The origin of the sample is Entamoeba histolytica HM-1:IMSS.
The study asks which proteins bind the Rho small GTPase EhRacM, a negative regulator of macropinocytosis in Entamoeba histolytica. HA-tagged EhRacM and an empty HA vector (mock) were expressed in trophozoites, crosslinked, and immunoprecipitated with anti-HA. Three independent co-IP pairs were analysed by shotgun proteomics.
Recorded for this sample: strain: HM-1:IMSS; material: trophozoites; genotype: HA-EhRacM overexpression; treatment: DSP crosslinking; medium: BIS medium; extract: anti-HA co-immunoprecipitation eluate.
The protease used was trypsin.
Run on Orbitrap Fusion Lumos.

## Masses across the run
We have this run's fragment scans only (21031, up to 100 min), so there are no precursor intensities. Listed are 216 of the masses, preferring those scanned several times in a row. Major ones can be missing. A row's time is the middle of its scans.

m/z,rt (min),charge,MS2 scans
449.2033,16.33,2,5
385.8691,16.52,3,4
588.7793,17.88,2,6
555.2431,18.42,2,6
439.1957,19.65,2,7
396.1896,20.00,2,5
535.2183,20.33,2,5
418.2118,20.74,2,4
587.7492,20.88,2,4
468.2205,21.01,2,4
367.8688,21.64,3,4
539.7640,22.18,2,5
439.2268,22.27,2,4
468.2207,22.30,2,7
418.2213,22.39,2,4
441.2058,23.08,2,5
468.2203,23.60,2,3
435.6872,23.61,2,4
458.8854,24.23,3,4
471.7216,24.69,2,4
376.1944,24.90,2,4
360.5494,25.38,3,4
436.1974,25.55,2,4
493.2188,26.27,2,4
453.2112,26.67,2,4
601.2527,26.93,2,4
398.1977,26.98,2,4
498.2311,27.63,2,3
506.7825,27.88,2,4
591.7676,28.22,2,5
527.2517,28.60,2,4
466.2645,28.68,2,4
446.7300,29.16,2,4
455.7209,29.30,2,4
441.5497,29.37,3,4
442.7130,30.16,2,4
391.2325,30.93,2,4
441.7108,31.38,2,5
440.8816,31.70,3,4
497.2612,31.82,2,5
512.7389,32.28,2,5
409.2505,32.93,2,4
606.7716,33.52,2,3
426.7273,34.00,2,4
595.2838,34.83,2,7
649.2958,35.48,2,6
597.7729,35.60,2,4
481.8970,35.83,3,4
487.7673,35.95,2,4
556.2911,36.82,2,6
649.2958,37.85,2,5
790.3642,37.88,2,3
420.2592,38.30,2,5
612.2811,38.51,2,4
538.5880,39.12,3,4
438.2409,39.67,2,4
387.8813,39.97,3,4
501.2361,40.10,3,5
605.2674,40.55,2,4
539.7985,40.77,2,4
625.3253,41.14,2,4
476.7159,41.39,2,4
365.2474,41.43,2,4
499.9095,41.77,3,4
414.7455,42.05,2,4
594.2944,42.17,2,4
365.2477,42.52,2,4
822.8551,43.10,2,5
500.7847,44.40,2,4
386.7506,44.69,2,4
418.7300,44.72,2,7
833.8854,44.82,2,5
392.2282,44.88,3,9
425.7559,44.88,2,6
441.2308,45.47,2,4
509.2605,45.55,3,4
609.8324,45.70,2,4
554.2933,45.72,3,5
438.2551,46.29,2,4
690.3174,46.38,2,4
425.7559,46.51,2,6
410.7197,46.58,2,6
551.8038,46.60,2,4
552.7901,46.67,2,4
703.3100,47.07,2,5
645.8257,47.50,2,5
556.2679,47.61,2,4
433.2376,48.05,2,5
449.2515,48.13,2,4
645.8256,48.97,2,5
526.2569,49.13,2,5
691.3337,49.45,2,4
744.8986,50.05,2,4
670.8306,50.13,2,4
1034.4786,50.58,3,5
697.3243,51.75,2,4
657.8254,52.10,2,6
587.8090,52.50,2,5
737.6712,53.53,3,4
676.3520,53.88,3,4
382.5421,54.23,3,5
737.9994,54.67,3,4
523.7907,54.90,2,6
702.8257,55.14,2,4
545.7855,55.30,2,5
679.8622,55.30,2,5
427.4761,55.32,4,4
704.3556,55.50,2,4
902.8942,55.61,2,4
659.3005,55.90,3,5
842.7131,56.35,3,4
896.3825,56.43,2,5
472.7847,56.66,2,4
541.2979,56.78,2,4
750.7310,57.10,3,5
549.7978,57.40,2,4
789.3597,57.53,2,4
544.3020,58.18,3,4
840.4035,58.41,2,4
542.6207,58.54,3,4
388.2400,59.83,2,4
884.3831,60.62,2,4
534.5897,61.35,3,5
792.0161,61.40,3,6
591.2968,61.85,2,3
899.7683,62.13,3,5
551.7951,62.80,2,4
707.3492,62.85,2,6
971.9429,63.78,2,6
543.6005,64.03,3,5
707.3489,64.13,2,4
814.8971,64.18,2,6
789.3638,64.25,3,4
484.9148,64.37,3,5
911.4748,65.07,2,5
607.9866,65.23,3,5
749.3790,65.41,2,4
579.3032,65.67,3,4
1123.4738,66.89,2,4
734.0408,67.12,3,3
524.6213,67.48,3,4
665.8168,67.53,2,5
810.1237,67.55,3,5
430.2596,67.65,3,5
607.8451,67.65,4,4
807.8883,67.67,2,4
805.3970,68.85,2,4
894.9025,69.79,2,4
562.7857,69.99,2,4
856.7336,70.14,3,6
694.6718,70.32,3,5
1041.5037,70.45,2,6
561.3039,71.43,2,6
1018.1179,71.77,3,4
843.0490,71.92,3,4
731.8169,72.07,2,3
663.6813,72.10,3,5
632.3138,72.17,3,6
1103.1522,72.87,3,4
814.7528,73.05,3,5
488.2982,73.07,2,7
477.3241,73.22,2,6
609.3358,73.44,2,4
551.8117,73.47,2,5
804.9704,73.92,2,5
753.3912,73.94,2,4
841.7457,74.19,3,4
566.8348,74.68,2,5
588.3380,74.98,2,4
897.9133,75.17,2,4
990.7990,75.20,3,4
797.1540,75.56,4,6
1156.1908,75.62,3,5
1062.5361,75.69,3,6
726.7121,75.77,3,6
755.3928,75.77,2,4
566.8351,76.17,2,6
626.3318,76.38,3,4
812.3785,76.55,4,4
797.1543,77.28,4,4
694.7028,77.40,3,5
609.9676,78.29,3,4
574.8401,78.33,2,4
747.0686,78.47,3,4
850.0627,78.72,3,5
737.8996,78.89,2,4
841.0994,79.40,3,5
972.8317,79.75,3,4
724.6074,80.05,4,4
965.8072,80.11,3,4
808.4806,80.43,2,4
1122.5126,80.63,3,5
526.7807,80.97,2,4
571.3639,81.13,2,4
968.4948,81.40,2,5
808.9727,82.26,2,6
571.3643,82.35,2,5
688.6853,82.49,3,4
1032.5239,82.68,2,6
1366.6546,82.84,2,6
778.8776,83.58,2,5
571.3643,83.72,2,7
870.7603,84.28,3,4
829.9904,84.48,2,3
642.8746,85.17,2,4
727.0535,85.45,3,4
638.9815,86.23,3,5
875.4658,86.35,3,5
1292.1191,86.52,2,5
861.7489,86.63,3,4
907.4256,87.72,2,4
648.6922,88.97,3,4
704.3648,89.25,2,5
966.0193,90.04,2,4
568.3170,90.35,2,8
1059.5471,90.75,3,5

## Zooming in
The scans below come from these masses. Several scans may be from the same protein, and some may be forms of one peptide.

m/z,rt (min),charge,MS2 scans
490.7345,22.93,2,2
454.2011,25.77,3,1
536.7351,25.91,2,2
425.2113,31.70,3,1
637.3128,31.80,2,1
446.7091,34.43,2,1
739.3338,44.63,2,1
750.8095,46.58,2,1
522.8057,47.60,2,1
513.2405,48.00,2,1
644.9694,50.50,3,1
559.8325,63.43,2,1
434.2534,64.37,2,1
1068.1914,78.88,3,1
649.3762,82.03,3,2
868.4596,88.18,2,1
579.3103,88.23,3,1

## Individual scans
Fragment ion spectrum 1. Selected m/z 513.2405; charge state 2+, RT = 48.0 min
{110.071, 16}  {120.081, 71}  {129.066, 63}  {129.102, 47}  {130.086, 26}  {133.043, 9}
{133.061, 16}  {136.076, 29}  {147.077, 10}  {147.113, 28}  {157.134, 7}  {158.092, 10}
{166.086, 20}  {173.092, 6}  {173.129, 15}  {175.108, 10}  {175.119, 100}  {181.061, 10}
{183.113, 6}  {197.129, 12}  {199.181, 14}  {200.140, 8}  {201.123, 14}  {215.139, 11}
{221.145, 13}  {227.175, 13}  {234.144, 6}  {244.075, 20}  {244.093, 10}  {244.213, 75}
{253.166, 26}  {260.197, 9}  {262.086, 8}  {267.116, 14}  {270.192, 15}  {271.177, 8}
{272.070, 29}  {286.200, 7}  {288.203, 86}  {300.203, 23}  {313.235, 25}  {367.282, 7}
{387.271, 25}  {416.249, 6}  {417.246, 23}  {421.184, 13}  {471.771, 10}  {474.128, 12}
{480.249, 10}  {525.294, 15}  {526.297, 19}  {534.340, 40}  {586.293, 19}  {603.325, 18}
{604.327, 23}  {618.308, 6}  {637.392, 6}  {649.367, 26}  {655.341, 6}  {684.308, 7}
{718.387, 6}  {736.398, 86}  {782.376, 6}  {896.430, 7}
Annotated peaks: 175.119 y1 +R, 288.203 y2 +I, 387.271 y3 +V, 534.340 y4 +F, 649.367 y5 +D, 736.398 y6 +S, 896.430 y7 +C[Carbamidomethyl], 158.092 y1-17, 270.192 y2-18, 271.177 y2-17, 718.387 y6-18, 272.070 b2-18, 474.128 b4-18, 262.086 a2, 120.081 F immonium, 133.043 C(cam) immonium
Possible identities:
  EC[Carbamidomethyl]SDFVIR: 0.99

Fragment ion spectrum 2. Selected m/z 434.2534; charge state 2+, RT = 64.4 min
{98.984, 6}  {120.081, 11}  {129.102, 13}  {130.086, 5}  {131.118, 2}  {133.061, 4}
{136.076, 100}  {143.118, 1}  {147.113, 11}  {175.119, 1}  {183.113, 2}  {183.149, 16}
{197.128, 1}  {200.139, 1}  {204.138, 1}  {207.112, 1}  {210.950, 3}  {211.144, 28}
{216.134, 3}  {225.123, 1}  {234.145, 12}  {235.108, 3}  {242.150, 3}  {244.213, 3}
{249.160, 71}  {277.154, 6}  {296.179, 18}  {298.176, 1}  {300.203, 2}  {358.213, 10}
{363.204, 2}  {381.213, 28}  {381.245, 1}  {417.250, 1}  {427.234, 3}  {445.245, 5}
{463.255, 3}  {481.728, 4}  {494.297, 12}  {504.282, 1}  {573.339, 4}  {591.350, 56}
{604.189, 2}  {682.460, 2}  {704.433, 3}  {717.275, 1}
Annotated peaks: 147.113 y1 +K, 234.145 y2 +S, 381.213 y3 +F, 494.297 y4 +L, 591.350 y5 +P, 296.179 y5^2+, 704.433 y6 +L, 277.154 b2 +YL, 129.102 y1-18, 130.086 y1-17, 216.134 y2-18, 363.204 y3-18, 573.339 y5-18, 249.160 a2, 183.149 int. LP-28, 207.112 int. FS-28, 211.144 int. LP, 235.108 int. FS, 358.213 int. PLF, 445.245 int. PLFS, 120.081 F immonium, 136.076 Y immonium
Possible identities:
  YLPLFSK: 0.98

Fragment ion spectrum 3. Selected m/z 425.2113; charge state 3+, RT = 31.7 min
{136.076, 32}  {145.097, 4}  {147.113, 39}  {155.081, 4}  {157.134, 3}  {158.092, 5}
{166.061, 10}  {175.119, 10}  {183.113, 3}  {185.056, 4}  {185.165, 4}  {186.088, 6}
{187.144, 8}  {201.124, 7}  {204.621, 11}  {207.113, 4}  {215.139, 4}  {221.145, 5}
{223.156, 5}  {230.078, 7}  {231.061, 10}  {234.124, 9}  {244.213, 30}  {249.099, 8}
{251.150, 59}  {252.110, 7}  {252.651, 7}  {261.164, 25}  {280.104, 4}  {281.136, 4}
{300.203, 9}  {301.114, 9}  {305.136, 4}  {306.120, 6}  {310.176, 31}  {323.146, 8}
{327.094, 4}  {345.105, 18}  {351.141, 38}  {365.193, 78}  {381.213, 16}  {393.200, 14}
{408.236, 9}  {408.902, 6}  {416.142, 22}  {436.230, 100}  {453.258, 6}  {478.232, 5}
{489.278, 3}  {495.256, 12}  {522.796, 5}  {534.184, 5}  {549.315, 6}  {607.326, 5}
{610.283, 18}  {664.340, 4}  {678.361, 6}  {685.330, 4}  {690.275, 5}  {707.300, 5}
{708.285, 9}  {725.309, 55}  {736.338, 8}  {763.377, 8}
Annotated peaks: 147.113 y1 +K, 310.176 y2 +Y, 381.213 y3 +A, 495.256 y4 +N, 610.283 y5 +D, 725.309 y6 +D, 251.150 b2 +IH, 365.193 b3 +N, 436.230 b4 +A, 549.315 b5 +I, 664.340 b6 +D, 478.232 y4-17, 707.300 y6-18, 708.285 y6-17, 223.156 a2, 408.236 a4, 158.092 int. NA-28, 186.088 int. NA, 230.078 int. DN, 231.061 int. DD, 252.110 int. HN, 301.114 int. DNA, 323.146 int. HNA, 345.105 int. DDN, 416.142 int. DDNA, 136.076 Y immonium
Possible identities:
  IHNAIDDNAYK: 0.99

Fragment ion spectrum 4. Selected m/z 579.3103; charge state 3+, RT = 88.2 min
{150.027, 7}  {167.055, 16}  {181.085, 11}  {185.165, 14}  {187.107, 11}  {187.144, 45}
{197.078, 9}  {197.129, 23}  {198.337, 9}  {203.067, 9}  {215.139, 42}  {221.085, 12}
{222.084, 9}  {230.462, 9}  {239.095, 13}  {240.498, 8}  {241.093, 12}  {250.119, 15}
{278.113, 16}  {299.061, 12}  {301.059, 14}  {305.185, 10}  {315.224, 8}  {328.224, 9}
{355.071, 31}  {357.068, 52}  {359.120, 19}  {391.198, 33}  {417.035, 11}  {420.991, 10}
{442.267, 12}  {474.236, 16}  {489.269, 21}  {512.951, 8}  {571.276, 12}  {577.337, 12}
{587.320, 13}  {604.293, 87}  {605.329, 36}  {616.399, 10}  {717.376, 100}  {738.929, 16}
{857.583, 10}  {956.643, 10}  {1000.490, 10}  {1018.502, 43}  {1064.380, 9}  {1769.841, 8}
Annotated peaks: 489.269 y4, 604.293 y5 +D, 717.376 y6 +I, 1018.502 y9 +SDV, 215.139 b2 +TL, 328.224 b3 +I, 442.267 b4 +N, 605.329 b5 +Y, 1000.490 y9-18, 197.129 b2-18, 587.320 b5-18, 187.144 a2, 577.337 a5, 203.067 int. SD, 250.119 int. NY-28, 278.113 int. NY, 359.120 int. DEN, 391.198 int. INY
Possible identities:
  TLINYISDVIDENVK: 0.99

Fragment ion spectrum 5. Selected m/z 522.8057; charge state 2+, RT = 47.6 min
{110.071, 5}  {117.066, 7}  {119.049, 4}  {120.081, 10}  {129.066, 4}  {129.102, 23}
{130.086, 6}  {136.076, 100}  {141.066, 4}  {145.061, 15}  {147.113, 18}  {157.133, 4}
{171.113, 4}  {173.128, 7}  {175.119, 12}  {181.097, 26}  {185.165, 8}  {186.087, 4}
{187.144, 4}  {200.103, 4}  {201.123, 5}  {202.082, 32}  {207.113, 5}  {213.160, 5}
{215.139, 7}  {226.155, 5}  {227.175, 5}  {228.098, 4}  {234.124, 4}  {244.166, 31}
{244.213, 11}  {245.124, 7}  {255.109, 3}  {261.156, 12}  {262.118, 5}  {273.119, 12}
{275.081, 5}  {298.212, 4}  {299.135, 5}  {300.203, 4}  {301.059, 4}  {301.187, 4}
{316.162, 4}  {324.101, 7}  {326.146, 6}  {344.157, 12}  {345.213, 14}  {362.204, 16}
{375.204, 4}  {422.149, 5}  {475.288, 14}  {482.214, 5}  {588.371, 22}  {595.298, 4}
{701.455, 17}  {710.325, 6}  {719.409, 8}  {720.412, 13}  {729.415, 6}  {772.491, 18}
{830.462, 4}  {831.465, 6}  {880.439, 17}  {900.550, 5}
Annotated peaks: 147.113 y1 +K, 261.156 y2 +N, 362.204 y3 +T, 475.288 y4 +L, 588.371 y5 +L, 701.455 y6 +I, 772.491 y7 +A, 900.550 y9 +GA, 145.061 b2 +SG, 202.082 b3 +G, 273.119 b4 +A, 344.157 b5 +A, 129.102 y1-18, 130.086 y1-17, 255.109 b4-18, 326.146 b5-18, 117.066 a2, 245.124 a4, 316.162 a5, 186.087 int. GGA, 200.103 int. GAA, 298.212 int. AIL
Possible identities:
  SGGAAILLTNK: 0.99

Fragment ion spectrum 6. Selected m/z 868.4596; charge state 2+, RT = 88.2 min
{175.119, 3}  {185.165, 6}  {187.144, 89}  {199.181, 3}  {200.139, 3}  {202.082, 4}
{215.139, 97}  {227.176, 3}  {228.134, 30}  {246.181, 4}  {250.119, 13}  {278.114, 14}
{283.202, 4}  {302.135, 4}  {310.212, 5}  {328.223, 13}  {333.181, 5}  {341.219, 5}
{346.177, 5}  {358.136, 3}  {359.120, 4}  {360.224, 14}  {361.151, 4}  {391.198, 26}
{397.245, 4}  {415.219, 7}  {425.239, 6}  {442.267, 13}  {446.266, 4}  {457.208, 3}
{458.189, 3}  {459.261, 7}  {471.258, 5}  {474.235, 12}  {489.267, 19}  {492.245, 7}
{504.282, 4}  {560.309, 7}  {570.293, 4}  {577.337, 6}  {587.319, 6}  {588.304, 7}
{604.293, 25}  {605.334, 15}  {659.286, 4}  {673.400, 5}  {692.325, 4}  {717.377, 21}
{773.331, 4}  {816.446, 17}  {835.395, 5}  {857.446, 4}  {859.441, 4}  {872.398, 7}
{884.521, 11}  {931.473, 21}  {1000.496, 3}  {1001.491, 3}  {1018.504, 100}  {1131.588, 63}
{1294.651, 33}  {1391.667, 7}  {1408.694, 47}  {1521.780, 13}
The same neutral mass as scan 4, in a different charge state and at about the same time. The peaks in common include that scan's b2, b3, b4, b5, y4, y5, y6 and y9.
Annotated peaks: 246.181 y2 +VK, 360.224 y3 +N, 489.267 y4 +E, 604.293 y5 +D, 717.377 y6 +I, 816.446 y7 +V, 931.473 y8 +D, 1018.504 y9 +S, 1131.588 y10 +I, 1294.651 y11 +Y, 1408.694 y12 +N, 1521.780 y13 +I, 215.139 b2 +TL, 328.223 b3 +I, 442.267 b4 +N, 605.334 b5 +Y, 471.258 y4-18, 1000.496 y9-18, 1391.667 y12-17, 310.212 b3-18, 425.239 b4-17, 587.319 b5-18, 588.304 b5-17, 187.144 a2, 577.337 a5, 199.181 int. LI-28, 200.139 int. IN-28, 227.176 int. LI, 228.134 int. IN, 250.119 int. NY-28, 278.114 int. NY, 302.135 int. SDV, 341.219 int. LIN, 359.120 int. DEN, 391.198 int. INY, 415.219 int. ISDV, 458.189 int. DENV, 504.282 int. LINY, 1001.491 y9-18 13C
Possible identities:
  TLINYISDVIDENVK: 0.99

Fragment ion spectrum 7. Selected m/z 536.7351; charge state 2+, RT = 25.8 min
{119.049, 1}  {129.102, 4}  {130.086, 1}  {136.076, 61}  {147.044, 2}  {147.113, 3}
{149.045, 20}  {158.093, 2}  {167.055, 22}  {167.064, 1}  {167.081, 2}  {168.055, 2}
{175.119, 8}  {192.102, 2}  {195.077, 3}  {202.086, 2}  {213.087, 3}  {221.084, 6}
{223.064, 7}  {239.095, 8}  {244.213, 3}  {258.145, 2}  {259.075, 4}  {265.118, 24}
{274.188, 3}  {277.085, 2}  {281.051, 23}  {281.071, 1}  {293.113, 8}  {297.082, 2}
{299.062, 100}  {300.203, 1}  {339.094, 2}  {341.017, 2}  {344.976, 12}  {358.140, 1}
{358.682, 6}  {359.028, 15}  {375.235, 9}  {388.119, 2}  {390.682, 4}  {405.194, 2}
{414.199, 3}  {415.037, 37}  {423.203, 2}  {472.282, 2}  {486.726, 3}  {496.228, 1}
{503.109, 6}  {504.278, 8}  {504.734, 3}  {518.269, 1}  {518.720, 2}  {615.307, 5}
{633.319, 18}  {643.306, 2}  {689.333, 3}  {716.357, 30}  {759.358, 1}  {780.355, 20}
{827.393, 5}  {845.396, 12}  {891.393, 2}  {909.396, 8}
Annotated peaks: 175.119 y1 +R, 274.188 y2 +V, 375.235 y3 +T, 504.278 y4 +E, 633.319 y5 +E, 780.355 y6 +M[Oxidation], 390.682 y6^2+, 909.396 y7 +E, 293.113 b2 +YE, 158.093 y1-17, 615.307 y5-18, 716.357 y6-64, 358.682 y6-64^2+, 845.396 y7-64, 891.393 y7-18, 265.118 a2, 504.734 precursor-64^2+, 136.076 Y immonium
Possible identities:
  YEM[Oxidation]EETVR: 0.99

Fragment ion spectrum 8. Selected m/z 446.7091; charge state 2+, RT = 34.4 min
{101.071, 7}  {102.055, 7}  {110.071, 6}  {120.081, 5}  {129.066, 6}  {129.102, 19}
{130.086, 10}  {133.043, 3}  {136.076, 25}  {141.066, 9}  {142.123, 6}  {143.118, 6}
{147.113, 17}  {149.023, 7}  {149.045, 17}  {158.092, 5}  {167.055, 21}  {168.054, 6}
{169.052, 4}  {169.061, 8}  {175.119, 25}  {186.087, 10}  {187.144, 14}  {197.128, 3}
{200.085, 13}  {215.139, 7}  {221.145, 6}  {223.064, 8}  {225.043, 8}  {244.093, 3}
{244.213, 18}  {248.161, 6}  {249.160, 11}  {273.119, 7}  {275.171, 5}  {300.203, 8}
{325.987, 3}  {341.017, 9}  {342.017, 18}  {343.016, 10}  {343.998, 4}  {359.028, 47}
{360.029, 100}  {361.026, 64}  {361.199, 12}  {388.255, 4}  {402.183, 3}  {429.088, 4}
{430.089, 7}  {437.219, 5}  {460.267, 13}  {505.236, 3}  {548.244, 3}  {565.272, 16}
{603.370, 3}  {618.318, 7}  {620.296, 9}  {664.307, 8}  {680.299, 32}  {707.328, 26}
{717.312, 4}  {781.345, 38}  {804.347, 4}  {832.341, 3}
Annotated peaks: 175.119 y1 +R, 361.199 y2 +W, 460.267 y3 +V, 620.296 y4 +C[Carbamidomethyl], 707.328 y5 +S, 186.087 b2 +AN, 273.119 b3 +S, 804.347 y6-17, 402.183 y6-18^2+, 169.061 b2-17, 158.092 a2, 133.043 C(cam) immonium
Possible identities:
  ANSC[Carbamidomethyl]VWR: 0.99

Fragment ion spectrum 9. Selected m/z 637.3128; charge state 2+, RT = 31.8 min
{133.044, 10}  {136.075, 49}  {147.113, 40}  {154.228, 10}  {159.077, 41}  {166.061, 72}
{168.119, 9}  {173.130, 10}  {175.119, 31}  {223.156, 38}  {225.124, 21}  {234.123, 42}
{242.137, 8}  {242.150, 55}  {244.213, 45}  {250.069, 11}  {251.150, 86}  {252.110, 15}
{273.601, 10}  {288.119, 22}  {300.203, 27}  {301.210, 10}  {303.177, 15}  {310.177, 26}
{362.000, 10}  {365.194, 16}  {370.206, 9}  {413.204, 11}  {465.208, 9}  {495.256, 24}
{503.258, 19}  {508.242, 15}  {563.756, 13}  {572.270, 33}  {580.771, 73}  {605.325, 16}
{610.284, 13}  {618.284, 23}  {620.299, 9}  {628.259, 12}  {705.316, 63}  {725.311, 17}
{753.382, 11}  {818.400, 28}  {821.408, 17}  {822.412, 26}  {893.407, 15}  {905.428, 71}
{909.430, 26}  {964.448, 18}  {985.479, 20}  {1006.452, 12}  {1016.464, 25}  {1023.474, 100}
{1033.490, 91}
Same neutral mass as scan 3, in a different charge state and at about the same time. The peaks in common include that scan's b2, b3, y1, y2, y4, y5 and y6.
Annotated peaks: 147.113 y1 +K, 310.177 y2 +Y, 495.256 y4 +NA, 610.284 y5 +D, 725.311 y6 +D, 909.430 y8 +AI, 1023.474 y9 +N, 580.771 y10^2+ +H, 251.150 b2 +IH, 365.194 b3 +N, 893.407 b8, 964.448 b9 +A, 1006.452 y9-17, 223.156 a2, 136.075 Y immonium
Possible identities:
  IHNAIDDNAYK: 0.99

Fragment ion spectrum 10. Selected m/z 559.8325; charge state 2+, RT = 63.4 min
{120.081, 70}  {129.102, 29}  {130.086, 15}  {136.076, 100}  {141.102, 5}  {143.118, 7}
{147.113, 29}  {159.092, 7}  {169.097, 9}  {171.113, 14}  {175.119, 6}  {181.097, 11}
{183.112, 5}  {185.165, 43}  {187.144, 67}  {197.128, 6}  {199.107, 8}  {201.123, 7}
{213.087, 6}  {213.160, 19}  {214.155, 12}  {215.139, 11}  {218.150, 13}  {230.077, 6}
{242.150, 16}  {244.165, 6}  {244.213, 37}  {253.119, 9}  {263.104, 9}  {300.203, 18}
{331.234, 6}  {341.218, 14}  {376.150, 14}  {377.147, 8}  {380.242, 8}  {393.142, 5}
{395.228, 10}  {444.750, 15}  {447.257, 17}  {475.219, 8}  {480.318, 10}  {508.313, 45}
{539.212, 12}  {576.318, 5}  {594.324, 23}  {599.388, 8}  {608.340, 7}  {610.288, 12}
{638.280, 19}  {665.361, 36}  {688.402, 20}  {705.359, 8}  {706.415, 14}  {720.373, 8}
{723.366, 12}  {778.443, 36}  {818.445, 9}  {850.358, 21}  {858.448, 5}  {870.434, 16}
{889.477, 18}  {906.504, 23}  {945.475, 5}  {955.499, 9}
Annotated peaks: 147.113 y1 +K, 447.257 y5, 594.324 y6 +F, 665.361 y7 +A, 778.443 y8 +L, 906.504 y9 +Q, 213.160 b2 +VL, 341.218 b3 +Q, 129.102 y1-18, 130.086 y1-17, 576.318 y6-18, 889.477 y9-17, 444.750 y9-18^2+, 508.313 b5-17, 185.165 a2, 120.081 F immonium
Possible identities:
  VLQLAFGSGVK: 0.99

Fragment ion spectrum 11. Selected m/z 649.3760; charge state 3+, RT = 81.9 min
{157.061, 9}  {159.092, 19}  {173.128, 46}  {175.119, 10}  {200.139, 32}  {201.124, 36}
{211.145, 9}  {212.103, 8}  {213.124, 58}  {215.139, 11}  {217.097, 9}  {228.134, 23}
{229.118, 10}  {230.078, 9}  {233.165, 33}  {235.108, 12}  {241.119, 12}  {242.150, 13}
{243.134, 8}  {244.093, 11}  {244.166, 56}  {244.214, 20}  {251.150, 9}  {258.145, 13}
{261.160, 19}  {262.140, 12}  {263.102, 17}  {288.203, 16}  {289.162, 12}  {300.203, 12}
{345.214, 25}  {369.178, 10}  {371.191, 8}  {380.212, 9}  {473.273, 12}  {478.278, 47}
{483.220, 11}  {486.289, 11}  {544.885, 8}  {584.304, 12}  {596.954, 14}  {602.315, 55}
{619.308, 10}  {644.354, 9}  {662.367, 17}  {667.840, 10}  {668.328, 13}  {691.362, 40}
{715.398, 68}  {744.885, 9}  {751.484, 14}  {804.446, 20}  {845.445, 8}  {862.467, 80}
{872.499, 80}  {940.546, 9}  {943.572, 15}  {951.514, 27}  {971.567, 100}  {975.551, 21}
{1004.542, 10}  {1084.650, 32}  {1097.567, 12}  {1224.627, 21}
Annotated peaks: 244.166 y2 +PK, 345.214 y3 +T, 473.273 y4 +Q, 602.315 y5 +E, 715.398 y6 +L, 862.467 y7 +F, 975.551 y8 +I, 228.134 b2 +NI, 478.278 b4 +IH, 662.367 b6 +PS, 380.212 b7^2+ +P, 872.499 b8 +L, 971.567 b9 +V, 486.289 b9^2+, 1084.650 b10 +I, 584.304 y5-18, 845.445 y7-17, 644.354 b6-18, 200.139 a2, 943.572 a9, 211.145 int. PL, 215.139 int. LE-28, 233.165 int. IF-28, 243.134 int. LE, 251.150 int. IH, 261.160 int. IF, 371.191 int. LEQ
Possible identities:
  NIIHPSPLVIFLEQTPK: 0.99

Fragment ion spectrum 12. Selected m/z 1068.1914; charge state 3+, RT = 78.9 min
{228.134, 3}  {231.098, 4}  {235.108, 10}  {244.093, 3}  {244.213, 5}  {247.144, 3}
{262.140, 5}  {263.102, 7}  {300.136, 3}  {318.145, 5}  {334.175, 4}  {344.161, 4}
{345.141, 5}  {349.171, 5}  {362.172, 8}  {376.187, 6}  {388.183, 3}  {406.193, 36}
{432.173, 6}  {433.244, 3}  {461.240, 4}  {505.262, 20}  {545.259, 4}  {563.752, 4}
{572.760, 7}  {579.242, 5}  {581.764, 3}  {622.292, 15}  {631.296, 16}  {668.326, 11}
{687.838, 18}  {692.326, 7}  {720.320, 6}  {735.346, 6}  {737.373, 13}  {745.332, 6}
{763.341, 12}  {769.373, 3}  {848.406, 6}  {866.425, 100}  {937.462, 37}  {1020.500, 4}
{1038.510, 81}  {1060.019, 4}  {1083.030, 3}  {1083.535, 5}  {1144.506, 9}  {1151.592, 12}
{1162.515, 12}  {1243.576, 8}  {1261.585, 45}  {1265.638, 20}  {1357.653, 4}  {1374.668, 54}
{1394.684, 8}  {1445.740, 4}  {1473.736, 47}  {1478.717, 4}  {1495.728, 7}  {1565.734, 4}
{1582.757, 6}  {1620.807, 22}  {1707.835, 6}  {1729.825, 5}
Annotated peaks: 262.140 y2 +DK, 349.171 y3 +S, 406.193 y4 +G, 505.262 y5 +V, 668.326 y6 +Y, 769.373 y7 +T, 866.425 y8 +P, 937.462 y9 +A, 1038.510 y10 +T, 1151.592 y11 +I, 1265.638 y12 +N, 1394.684 y13 +E, 1495.728 y14 +T, 1582.757 y15 +S, 1729.825 y16 +F, 263.102 b2 +DF, 376.187 b3 +L, 763.341 b6 +YSH, 1162.515 b10, 581.764 b10^2+, 1261.585 b11 +V, 631.296 b11^2+, 1374.668 b12 +L, 687.838 b12^2+, 1473.736 b13 +V, 737.373 b13^2+, 1620.807 b14 +F, 1707.835 b15 +S, 1083.030 b19^2+, 388.183 y4-18, 1020.500 y10-18, 1565.734 y15-17, 745.332 b6-18, 1144.506 b10-18, 572.760 b10-18^2+, 1243.576 b11-18, 622.292 b11-18^2+, 1357.653 b12-17, 235.108 a2, 735.346 a6, 1445.740 a13, 228.134 int. NI, 231.098 int. TE, 244.093 int. EN, 247.144 int. VF, 334.175 int. VFS, 344.161 int. PTY-18, 345.141 int. TEN, 362.172 int. PTY, 432.173 int. STEN, 461.240 int. PTYV, 1083.535 b19^2+ 13C
Possible identities:
  DFLYSHPNSTVLVFSTENITAPTYVGSDK: 0.99

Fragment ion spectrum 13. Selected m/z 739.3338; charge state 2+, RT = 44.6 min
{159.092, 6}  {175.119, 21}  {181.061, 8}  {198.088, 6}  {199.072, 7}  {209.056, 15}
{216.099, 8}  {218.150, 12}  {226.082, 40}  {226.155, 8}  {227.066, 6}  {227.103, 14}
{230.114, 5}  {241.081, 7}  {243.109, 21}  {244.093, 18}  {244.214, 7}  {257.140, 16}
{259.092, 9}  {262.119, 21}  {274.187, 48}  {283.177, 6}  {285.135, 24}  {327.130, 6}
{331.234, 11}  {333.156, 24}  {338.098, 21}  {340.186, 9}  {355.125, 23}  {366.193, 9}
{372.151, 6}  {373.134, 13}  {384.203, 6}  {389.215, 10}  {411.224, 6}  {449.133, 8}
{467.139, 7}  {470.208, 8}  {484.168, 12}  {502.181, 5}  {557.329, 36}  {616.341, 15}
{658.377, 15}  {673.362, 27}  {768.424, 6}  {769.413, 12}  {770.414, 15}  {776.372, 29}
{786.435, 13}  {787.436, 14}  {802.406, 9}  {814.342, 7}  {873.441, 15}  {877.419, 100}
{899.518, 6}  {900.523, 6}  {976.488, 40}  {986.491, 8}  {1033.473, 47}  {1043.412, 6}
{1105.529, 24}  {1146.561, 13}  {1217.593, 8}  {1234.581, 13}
Annotated peaks: 175.119 y1 +R, 274.187 y2 +V, 389.215 y3 +D, 616.341 y5 +NL, 776.372 y6 +C[Carbamidomethyl], 877.419 y7 +T, 976.488 y8 +V, 1105.529 y9 +E, 1234.581 y10 +E, 244.093 b2 +EN, 373.134 b3 +E, 502.181 b4 +E, 226.082 b2-18, 227.066 b2-17, 355.125 b3-18, 484.168 b4-18, 216.099 a2, 241.081 int. EE-18, 259.092 int. EE
Possible identities:
  ENEEVTC[Carbamidomethyl]NLDVR: 0.99
Probably mixed in: NQEDEGPKEANTIQTPELAK (3+, m/z 738.03): 218.150 y2, 243.109 b2, 331.234 y3, 372.151 b3, 557.329 y5, 658.377 y6, 786.435 y7, 899.518 y8

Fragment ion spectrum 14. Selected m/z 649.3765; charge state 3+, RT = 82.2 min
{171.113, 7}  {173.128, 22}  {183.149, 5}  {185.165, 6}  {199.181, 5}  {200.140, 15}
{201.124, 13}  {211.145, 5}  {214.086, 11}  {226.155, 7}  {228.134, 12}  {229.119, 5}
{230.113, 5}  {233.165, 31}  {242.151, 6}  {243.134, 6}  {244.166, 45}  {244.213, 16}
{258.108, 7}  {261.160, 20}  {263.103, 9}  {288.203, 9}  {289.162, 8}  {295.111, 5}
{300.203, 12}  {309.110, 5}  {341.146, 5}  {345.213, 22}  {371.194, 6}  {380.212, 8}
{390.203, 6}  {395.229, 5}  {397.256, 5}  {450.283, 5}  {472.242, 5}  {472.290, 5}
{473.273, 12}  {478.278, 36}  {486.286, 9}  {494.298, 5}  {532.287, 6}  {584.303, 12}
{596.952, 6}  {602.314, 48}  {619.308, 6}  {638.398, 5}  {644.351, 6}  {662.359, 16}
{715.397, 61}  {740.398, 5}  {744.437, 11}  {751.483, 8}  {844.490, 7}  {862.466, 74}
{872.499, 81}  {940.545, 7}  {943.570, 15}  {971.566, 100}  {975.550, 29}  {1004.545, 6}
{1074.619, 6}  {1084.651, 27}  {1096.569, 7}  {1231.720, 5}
Same precursor as scan 11 and at about the same time. Shared peaks include scan 11's b10, y2, y3, y4, y5, y6, y7 and y8.
Annotated peaks: 244.166 y2 +PK, 345.213 y3 +T, 473.273 y4 +Q, 602.314 y5 +E, 715.397 y6 +L, 862.466 y7 +F, 975.550 y8 +I, 1074.619 y9 +V, 228.134 b2 +NI, 478.278 b4 +IH, 662.359 b6 +PS, 380.212 b7^2+ +P, 872.499 b8 +L, 971.566 b9 +V, 486.286 b9^2+, 1084.651 b10 +I, 1231.720 b11 +F, 226.155 y2-18, 584.303 y5-18, 644.351 b6-18, 200.140 a2, 450.283 a4, 943.570 a9, 183.149 int. PL-28, 211.145 int. PL, 230.113 int. QT, 233.165 int. IF-28, 243.134 int. LE, 258.108 int. EQ, 261.160 int. IF, 371.194 int. LEQ, 390.203 int. FLE, 395.229 int. PSPL, 472.242 int. LEQT, 494.298 int. PSPLV
Possible identities:
  NIIHPSPLVIFLEQTPK: 0.99

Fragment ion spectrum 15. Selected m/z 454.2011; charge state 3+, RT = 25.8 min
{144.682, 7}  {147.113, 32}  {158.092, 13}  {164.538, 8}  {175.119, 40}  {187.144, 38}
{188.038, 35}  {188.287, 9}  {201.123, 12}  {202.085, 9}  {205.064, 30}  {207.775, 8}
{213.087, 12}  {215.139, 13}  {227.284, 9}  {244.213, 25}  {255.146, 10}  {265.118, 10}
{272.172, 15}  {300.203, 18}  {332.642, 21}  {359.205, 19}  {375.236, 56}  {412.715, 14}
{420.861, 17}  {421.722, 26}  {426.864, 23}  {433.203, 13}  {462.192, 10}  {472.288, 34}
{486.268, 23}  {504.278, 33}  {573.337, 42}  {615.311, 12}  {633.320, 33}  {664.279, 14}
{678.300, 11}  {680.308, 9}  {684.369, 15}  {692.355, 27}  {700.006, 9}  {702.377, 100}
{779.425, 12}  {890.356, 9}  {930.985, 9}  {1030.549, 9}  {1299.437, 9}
Compared with scan 7, the neutral mass is about 288.13 Da heavier. Shared peaks include that scan's y1, y3, y4 and y5.
Annotated peaks: 175.119 y1 +R, 375.236 y3 +TV, 504.278 y4 +E, 633.320 y5 +E, 158.092 y1-17, 486.268 y4-18, 615.311 y5-18, 664.279 b5-64
Possible identities:
  C[Carbamidomethyl]KYEM[Oxidation]EETVR: 0.90
Probably mixed in: GM[Oxidation]ETLSPR (2+, m/z 453.72): 205.064 b2, 272.172 y2, 359.205 y3, 472.288 y4, 573.337 y5, 702.377 y6

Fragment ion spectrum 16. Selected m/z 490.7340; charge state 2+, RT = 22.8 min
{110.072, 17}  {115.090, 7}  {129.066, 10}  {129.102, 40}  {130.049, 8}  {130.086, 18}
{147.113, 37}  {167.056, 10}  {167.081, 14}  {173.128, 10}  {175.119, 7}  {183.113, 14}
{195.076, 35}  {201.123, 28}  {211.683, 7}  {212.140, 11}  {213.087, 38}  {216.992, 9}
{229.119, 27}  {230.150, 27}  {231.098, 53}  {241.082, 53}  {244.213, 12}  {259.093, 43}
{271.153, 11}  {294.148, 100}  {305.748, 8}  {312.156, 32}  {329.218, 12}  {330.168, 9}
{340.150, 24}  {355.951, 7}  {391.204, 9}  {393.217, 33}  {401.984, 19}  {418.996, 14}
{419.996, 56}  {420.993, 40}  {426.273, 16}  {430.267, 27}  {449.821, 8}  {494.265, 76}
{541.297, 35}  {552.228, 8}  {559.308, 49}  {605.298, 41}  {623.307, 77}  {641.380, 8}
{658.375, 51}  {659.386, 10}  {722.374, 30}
Annotated peaks: 147.113 y1 +K, 294.148 y2 +M[Oxidation], 393.217 y3 +V, 494.265 y4 +T, 623.307 y5 +E, 312.156 y5^2+, 722.374 y6 +V, 259.093 b2 +EE, 129.102 y1-18, 130.086 y1-17, 230.150 y2-64, 329.218 y3-64, 430.267 y4-64, 559.308 y5-64, 605.298 y5-18, 658.375 y6-64, 241.082 b2-18, 340.150 b3-18, 231.098 a2, 330.168 a3, 173.128 int. TV-28, 183.113 int. TV-18, 201.123 int. TV, 229.119 int. EV
Possible identities:
  EEVETVM[Oxidation]K: 0.99

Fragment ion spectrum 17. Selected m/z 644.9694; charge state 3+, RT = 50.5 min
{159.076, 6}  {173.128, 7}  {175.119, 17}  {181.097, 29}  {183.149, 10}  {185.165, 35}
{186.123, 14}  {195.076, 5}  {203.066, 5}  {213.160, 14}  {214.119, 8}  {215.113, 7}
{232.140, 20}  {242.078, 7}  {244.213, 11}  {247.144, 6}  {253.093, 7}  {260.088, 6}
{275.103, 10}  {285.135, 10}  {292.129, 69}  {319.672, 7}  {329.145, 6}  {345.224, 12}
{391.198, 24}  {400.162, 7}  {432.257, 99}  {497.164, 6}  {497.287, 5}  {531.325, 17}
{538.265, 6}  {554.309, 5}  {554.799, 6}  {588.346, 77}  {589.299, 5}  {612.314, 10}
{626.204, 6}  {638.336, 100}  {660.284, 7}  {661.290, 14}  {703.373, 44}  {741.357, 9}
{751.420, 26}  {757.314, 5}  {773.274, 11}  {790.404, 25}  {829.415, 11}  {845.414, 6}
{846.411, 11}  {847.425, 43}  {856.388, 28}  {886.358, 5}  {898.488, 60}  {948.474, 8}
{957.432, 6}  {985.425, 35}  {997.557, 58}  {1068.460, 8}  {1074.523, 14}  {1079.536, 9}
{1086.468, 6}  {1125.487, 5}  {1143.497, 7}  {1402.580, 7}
Annotated peaks: 175.119 y1 +R, 232.140 y2 +G, 345.224 y3 +I, 432.257 y4 +S, 531.325 y5 +V, 588.346 y6 +G, 703.373 y7 +D, 790.404 y8 +S, 847.425 y9 +G, 948.474 y10 +T, 661.290 y13^2+ +EDE, 213.160 b2 +VI, 497.287 b4 +FH, 612.314 b5 +D, 741.357 b6 +E, 856.388 b7 +D, 985.425 b8 +E, 1086.468 b9 +T, 1143.497 b10 +G, 1402.580 b13 +SDG, 215.113 y2-17, 829.415 y9-18, 1068.460 b9-18, 1125.487 b10-18, 185.165 a2, 957.432 a8, 159.076 int. TG, 203.066 int. SD, 242.078 int. GSD-18, 253.093 int. HD, 260.088 int. GSD, 285.135 int. FH, 400.162 int. FHD, 497.164 int. HDED
Possible identities:
  VIFHDEDETGSDGVSIGR: 0.99
Probably mixed in: YQVFLPHTAGR (2+, m/z 644.84): 292.129 b2, 391.198 b3, 538.265 b4, 638.336 y6, 751.420 y7, 898.488 y8, 997.557 y9

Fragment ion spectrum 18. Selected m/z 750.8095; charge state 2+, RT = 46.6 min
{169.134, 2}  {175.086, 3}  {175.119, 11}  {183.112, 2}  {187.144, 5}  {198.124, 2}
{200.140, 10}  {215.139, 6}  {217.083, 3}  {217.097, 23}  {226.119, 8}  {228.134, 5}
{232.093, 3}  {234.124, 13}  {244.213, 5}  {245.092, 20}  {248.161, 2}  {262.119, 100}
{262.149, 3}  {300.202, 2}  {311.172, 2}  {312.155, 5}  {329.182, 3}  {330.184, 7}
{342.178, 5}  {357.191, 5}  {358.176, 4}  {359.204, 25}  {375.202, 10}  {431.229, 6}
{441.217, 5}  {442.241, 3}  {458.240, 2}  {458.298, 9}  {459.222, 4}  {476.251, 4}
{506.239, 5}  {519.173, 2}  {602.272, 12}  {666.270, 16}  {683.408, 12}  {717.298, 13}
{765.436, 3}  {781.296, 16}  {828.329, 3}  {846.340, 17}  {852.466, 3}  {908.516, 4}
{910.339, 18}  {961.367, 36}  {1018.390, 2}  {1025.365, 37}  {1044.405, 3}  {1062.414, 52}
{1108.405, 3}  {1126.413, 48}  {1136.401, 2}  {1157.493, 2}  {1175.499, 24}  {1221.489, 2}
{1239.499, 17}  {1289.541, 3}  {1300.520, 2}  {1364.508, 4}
Annotated peaks: 175.119 y1 +R, 262.149 y2 +S, 359.204 y3 +P, 506.239 y4 +M[Oxidation], 666.270 y5 +C[Carbamidomethyl], 781.296 y6 +D, 910.339 y7 +E, 1025.365 y8 +D, 1126.413 y9 +T, 1239.499 y10 +L, 262.119 b2 +FN, 375.202 b3 +L, 476.251 b4 +T, 342.178 y3-17, 442.241 y4-64, 602.272 y5-64, 717.298 y6-64, 846.340 y7-64, 961.367 y8-64, 1062.414 y9-64, 1108.405 y9-18, 1175.499 y10-64, 1221.489 y10-18, 1289.541 y11-64, 245.092 b2-17, 357.191 b3-18, 358.176 b3-17, 458.240 b4-18, 459.222 b4-17, 234.124 a2, 187.144 int. LT-28, 200.140 int. NL-28, 215.139 int. LT, 217.083 int. TD, 228.134 int. NL, 311.172 int. NLT-18, 329.182 int. NLT
Possible identities:
  FNLTDEDC[Carbamidomethyl]M[Oxidation]PSR: 0.99

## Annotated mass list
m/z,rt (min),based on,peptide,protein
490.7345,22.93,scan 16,EEVETVM[Oxidation]K,3-ketoacyl-CoA synthase (C4M9M6)
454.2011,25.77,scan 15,C[Carbamidomethyl]KYEM[Oxidation]EETVR,3-ketoacyl-CoA synthase (C4M9M6)
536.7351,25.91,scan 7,YEM[Oxidation]EETVR,3-ketoacyl-CoA synthase (C4M9M6)
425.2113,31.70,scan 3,IHNAIDDNAYK,3-ketoacyl-CoA synthase (C4M9M6)
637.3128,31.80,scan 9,IHNAIDDNAYK,3-ketoacyl-CoA synthase (C4M9M6)
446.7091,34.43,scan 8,ANSC[Carbamidomethyl]VWR,3-ketoacyl-CoA synthase (C4M9M6)
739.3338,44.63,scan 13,ENEEVTC[Carbamidomethyl]NLDVR,3-ketoacyl-CoA synthase (C4M9M6)
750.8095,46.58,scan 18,FNLTDEDC[Carbamidomethyl]M[Oxidation]PSR,3-ketoacyl-CoA synthase (C4M9M6)
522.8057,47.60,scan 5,SGGAAILLTNK,3-ketoacyl-CoA synthase (C4M9M6)
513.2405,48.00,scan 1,EC[Carbamidomethyl]SDFVIR,3-ketoacyl-CoA synthase (C4M9M6)
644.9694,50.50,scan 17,VIFHDEDETGSDGVSIGR,3-ketoacyl-CoA synthase (C4M9M6)
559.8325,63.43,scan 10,VLQLAFGSGVK,3-ketoacyl-CoA synthase (C4M9M6)
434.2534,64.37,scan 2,YLPLFSK,3-ketoacyl-CoA synthase (C4M9M6)
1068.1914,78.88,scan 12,DFLYSHPNSTVLVFSTENITAPTYVGSDK,3-ketoacyl-CoA synthase (C4M9M6)
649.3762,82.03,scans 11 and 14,NIIHPSPLVIFLEQTPK,3-ketoacyl-CoA synthase (C4M9M6)
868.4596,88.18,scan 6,TLINYISDVIDENVK,3-ketoacyl-CoA synthase (C4M9M6)
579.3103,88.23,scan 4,TLINYISDVIDENVK,3-ketoacyl-CoA synthase (C4M9M6)

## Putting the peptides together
- Scans 1, 2, 3, 4, 5, 6, 7, 8, 9, 10, 11, 12, 13, 14, 15, 16, 17 and 18: 15 peptides of 3-ketoacyl-CoA synthase (EHI_112870, C4M9M6). These scans cover residues 27-43, 131-138, 170-177, 247-275, 286-296, 303-356, 362-368, 380-391, 414-425 and 458-475 of its 478 residues.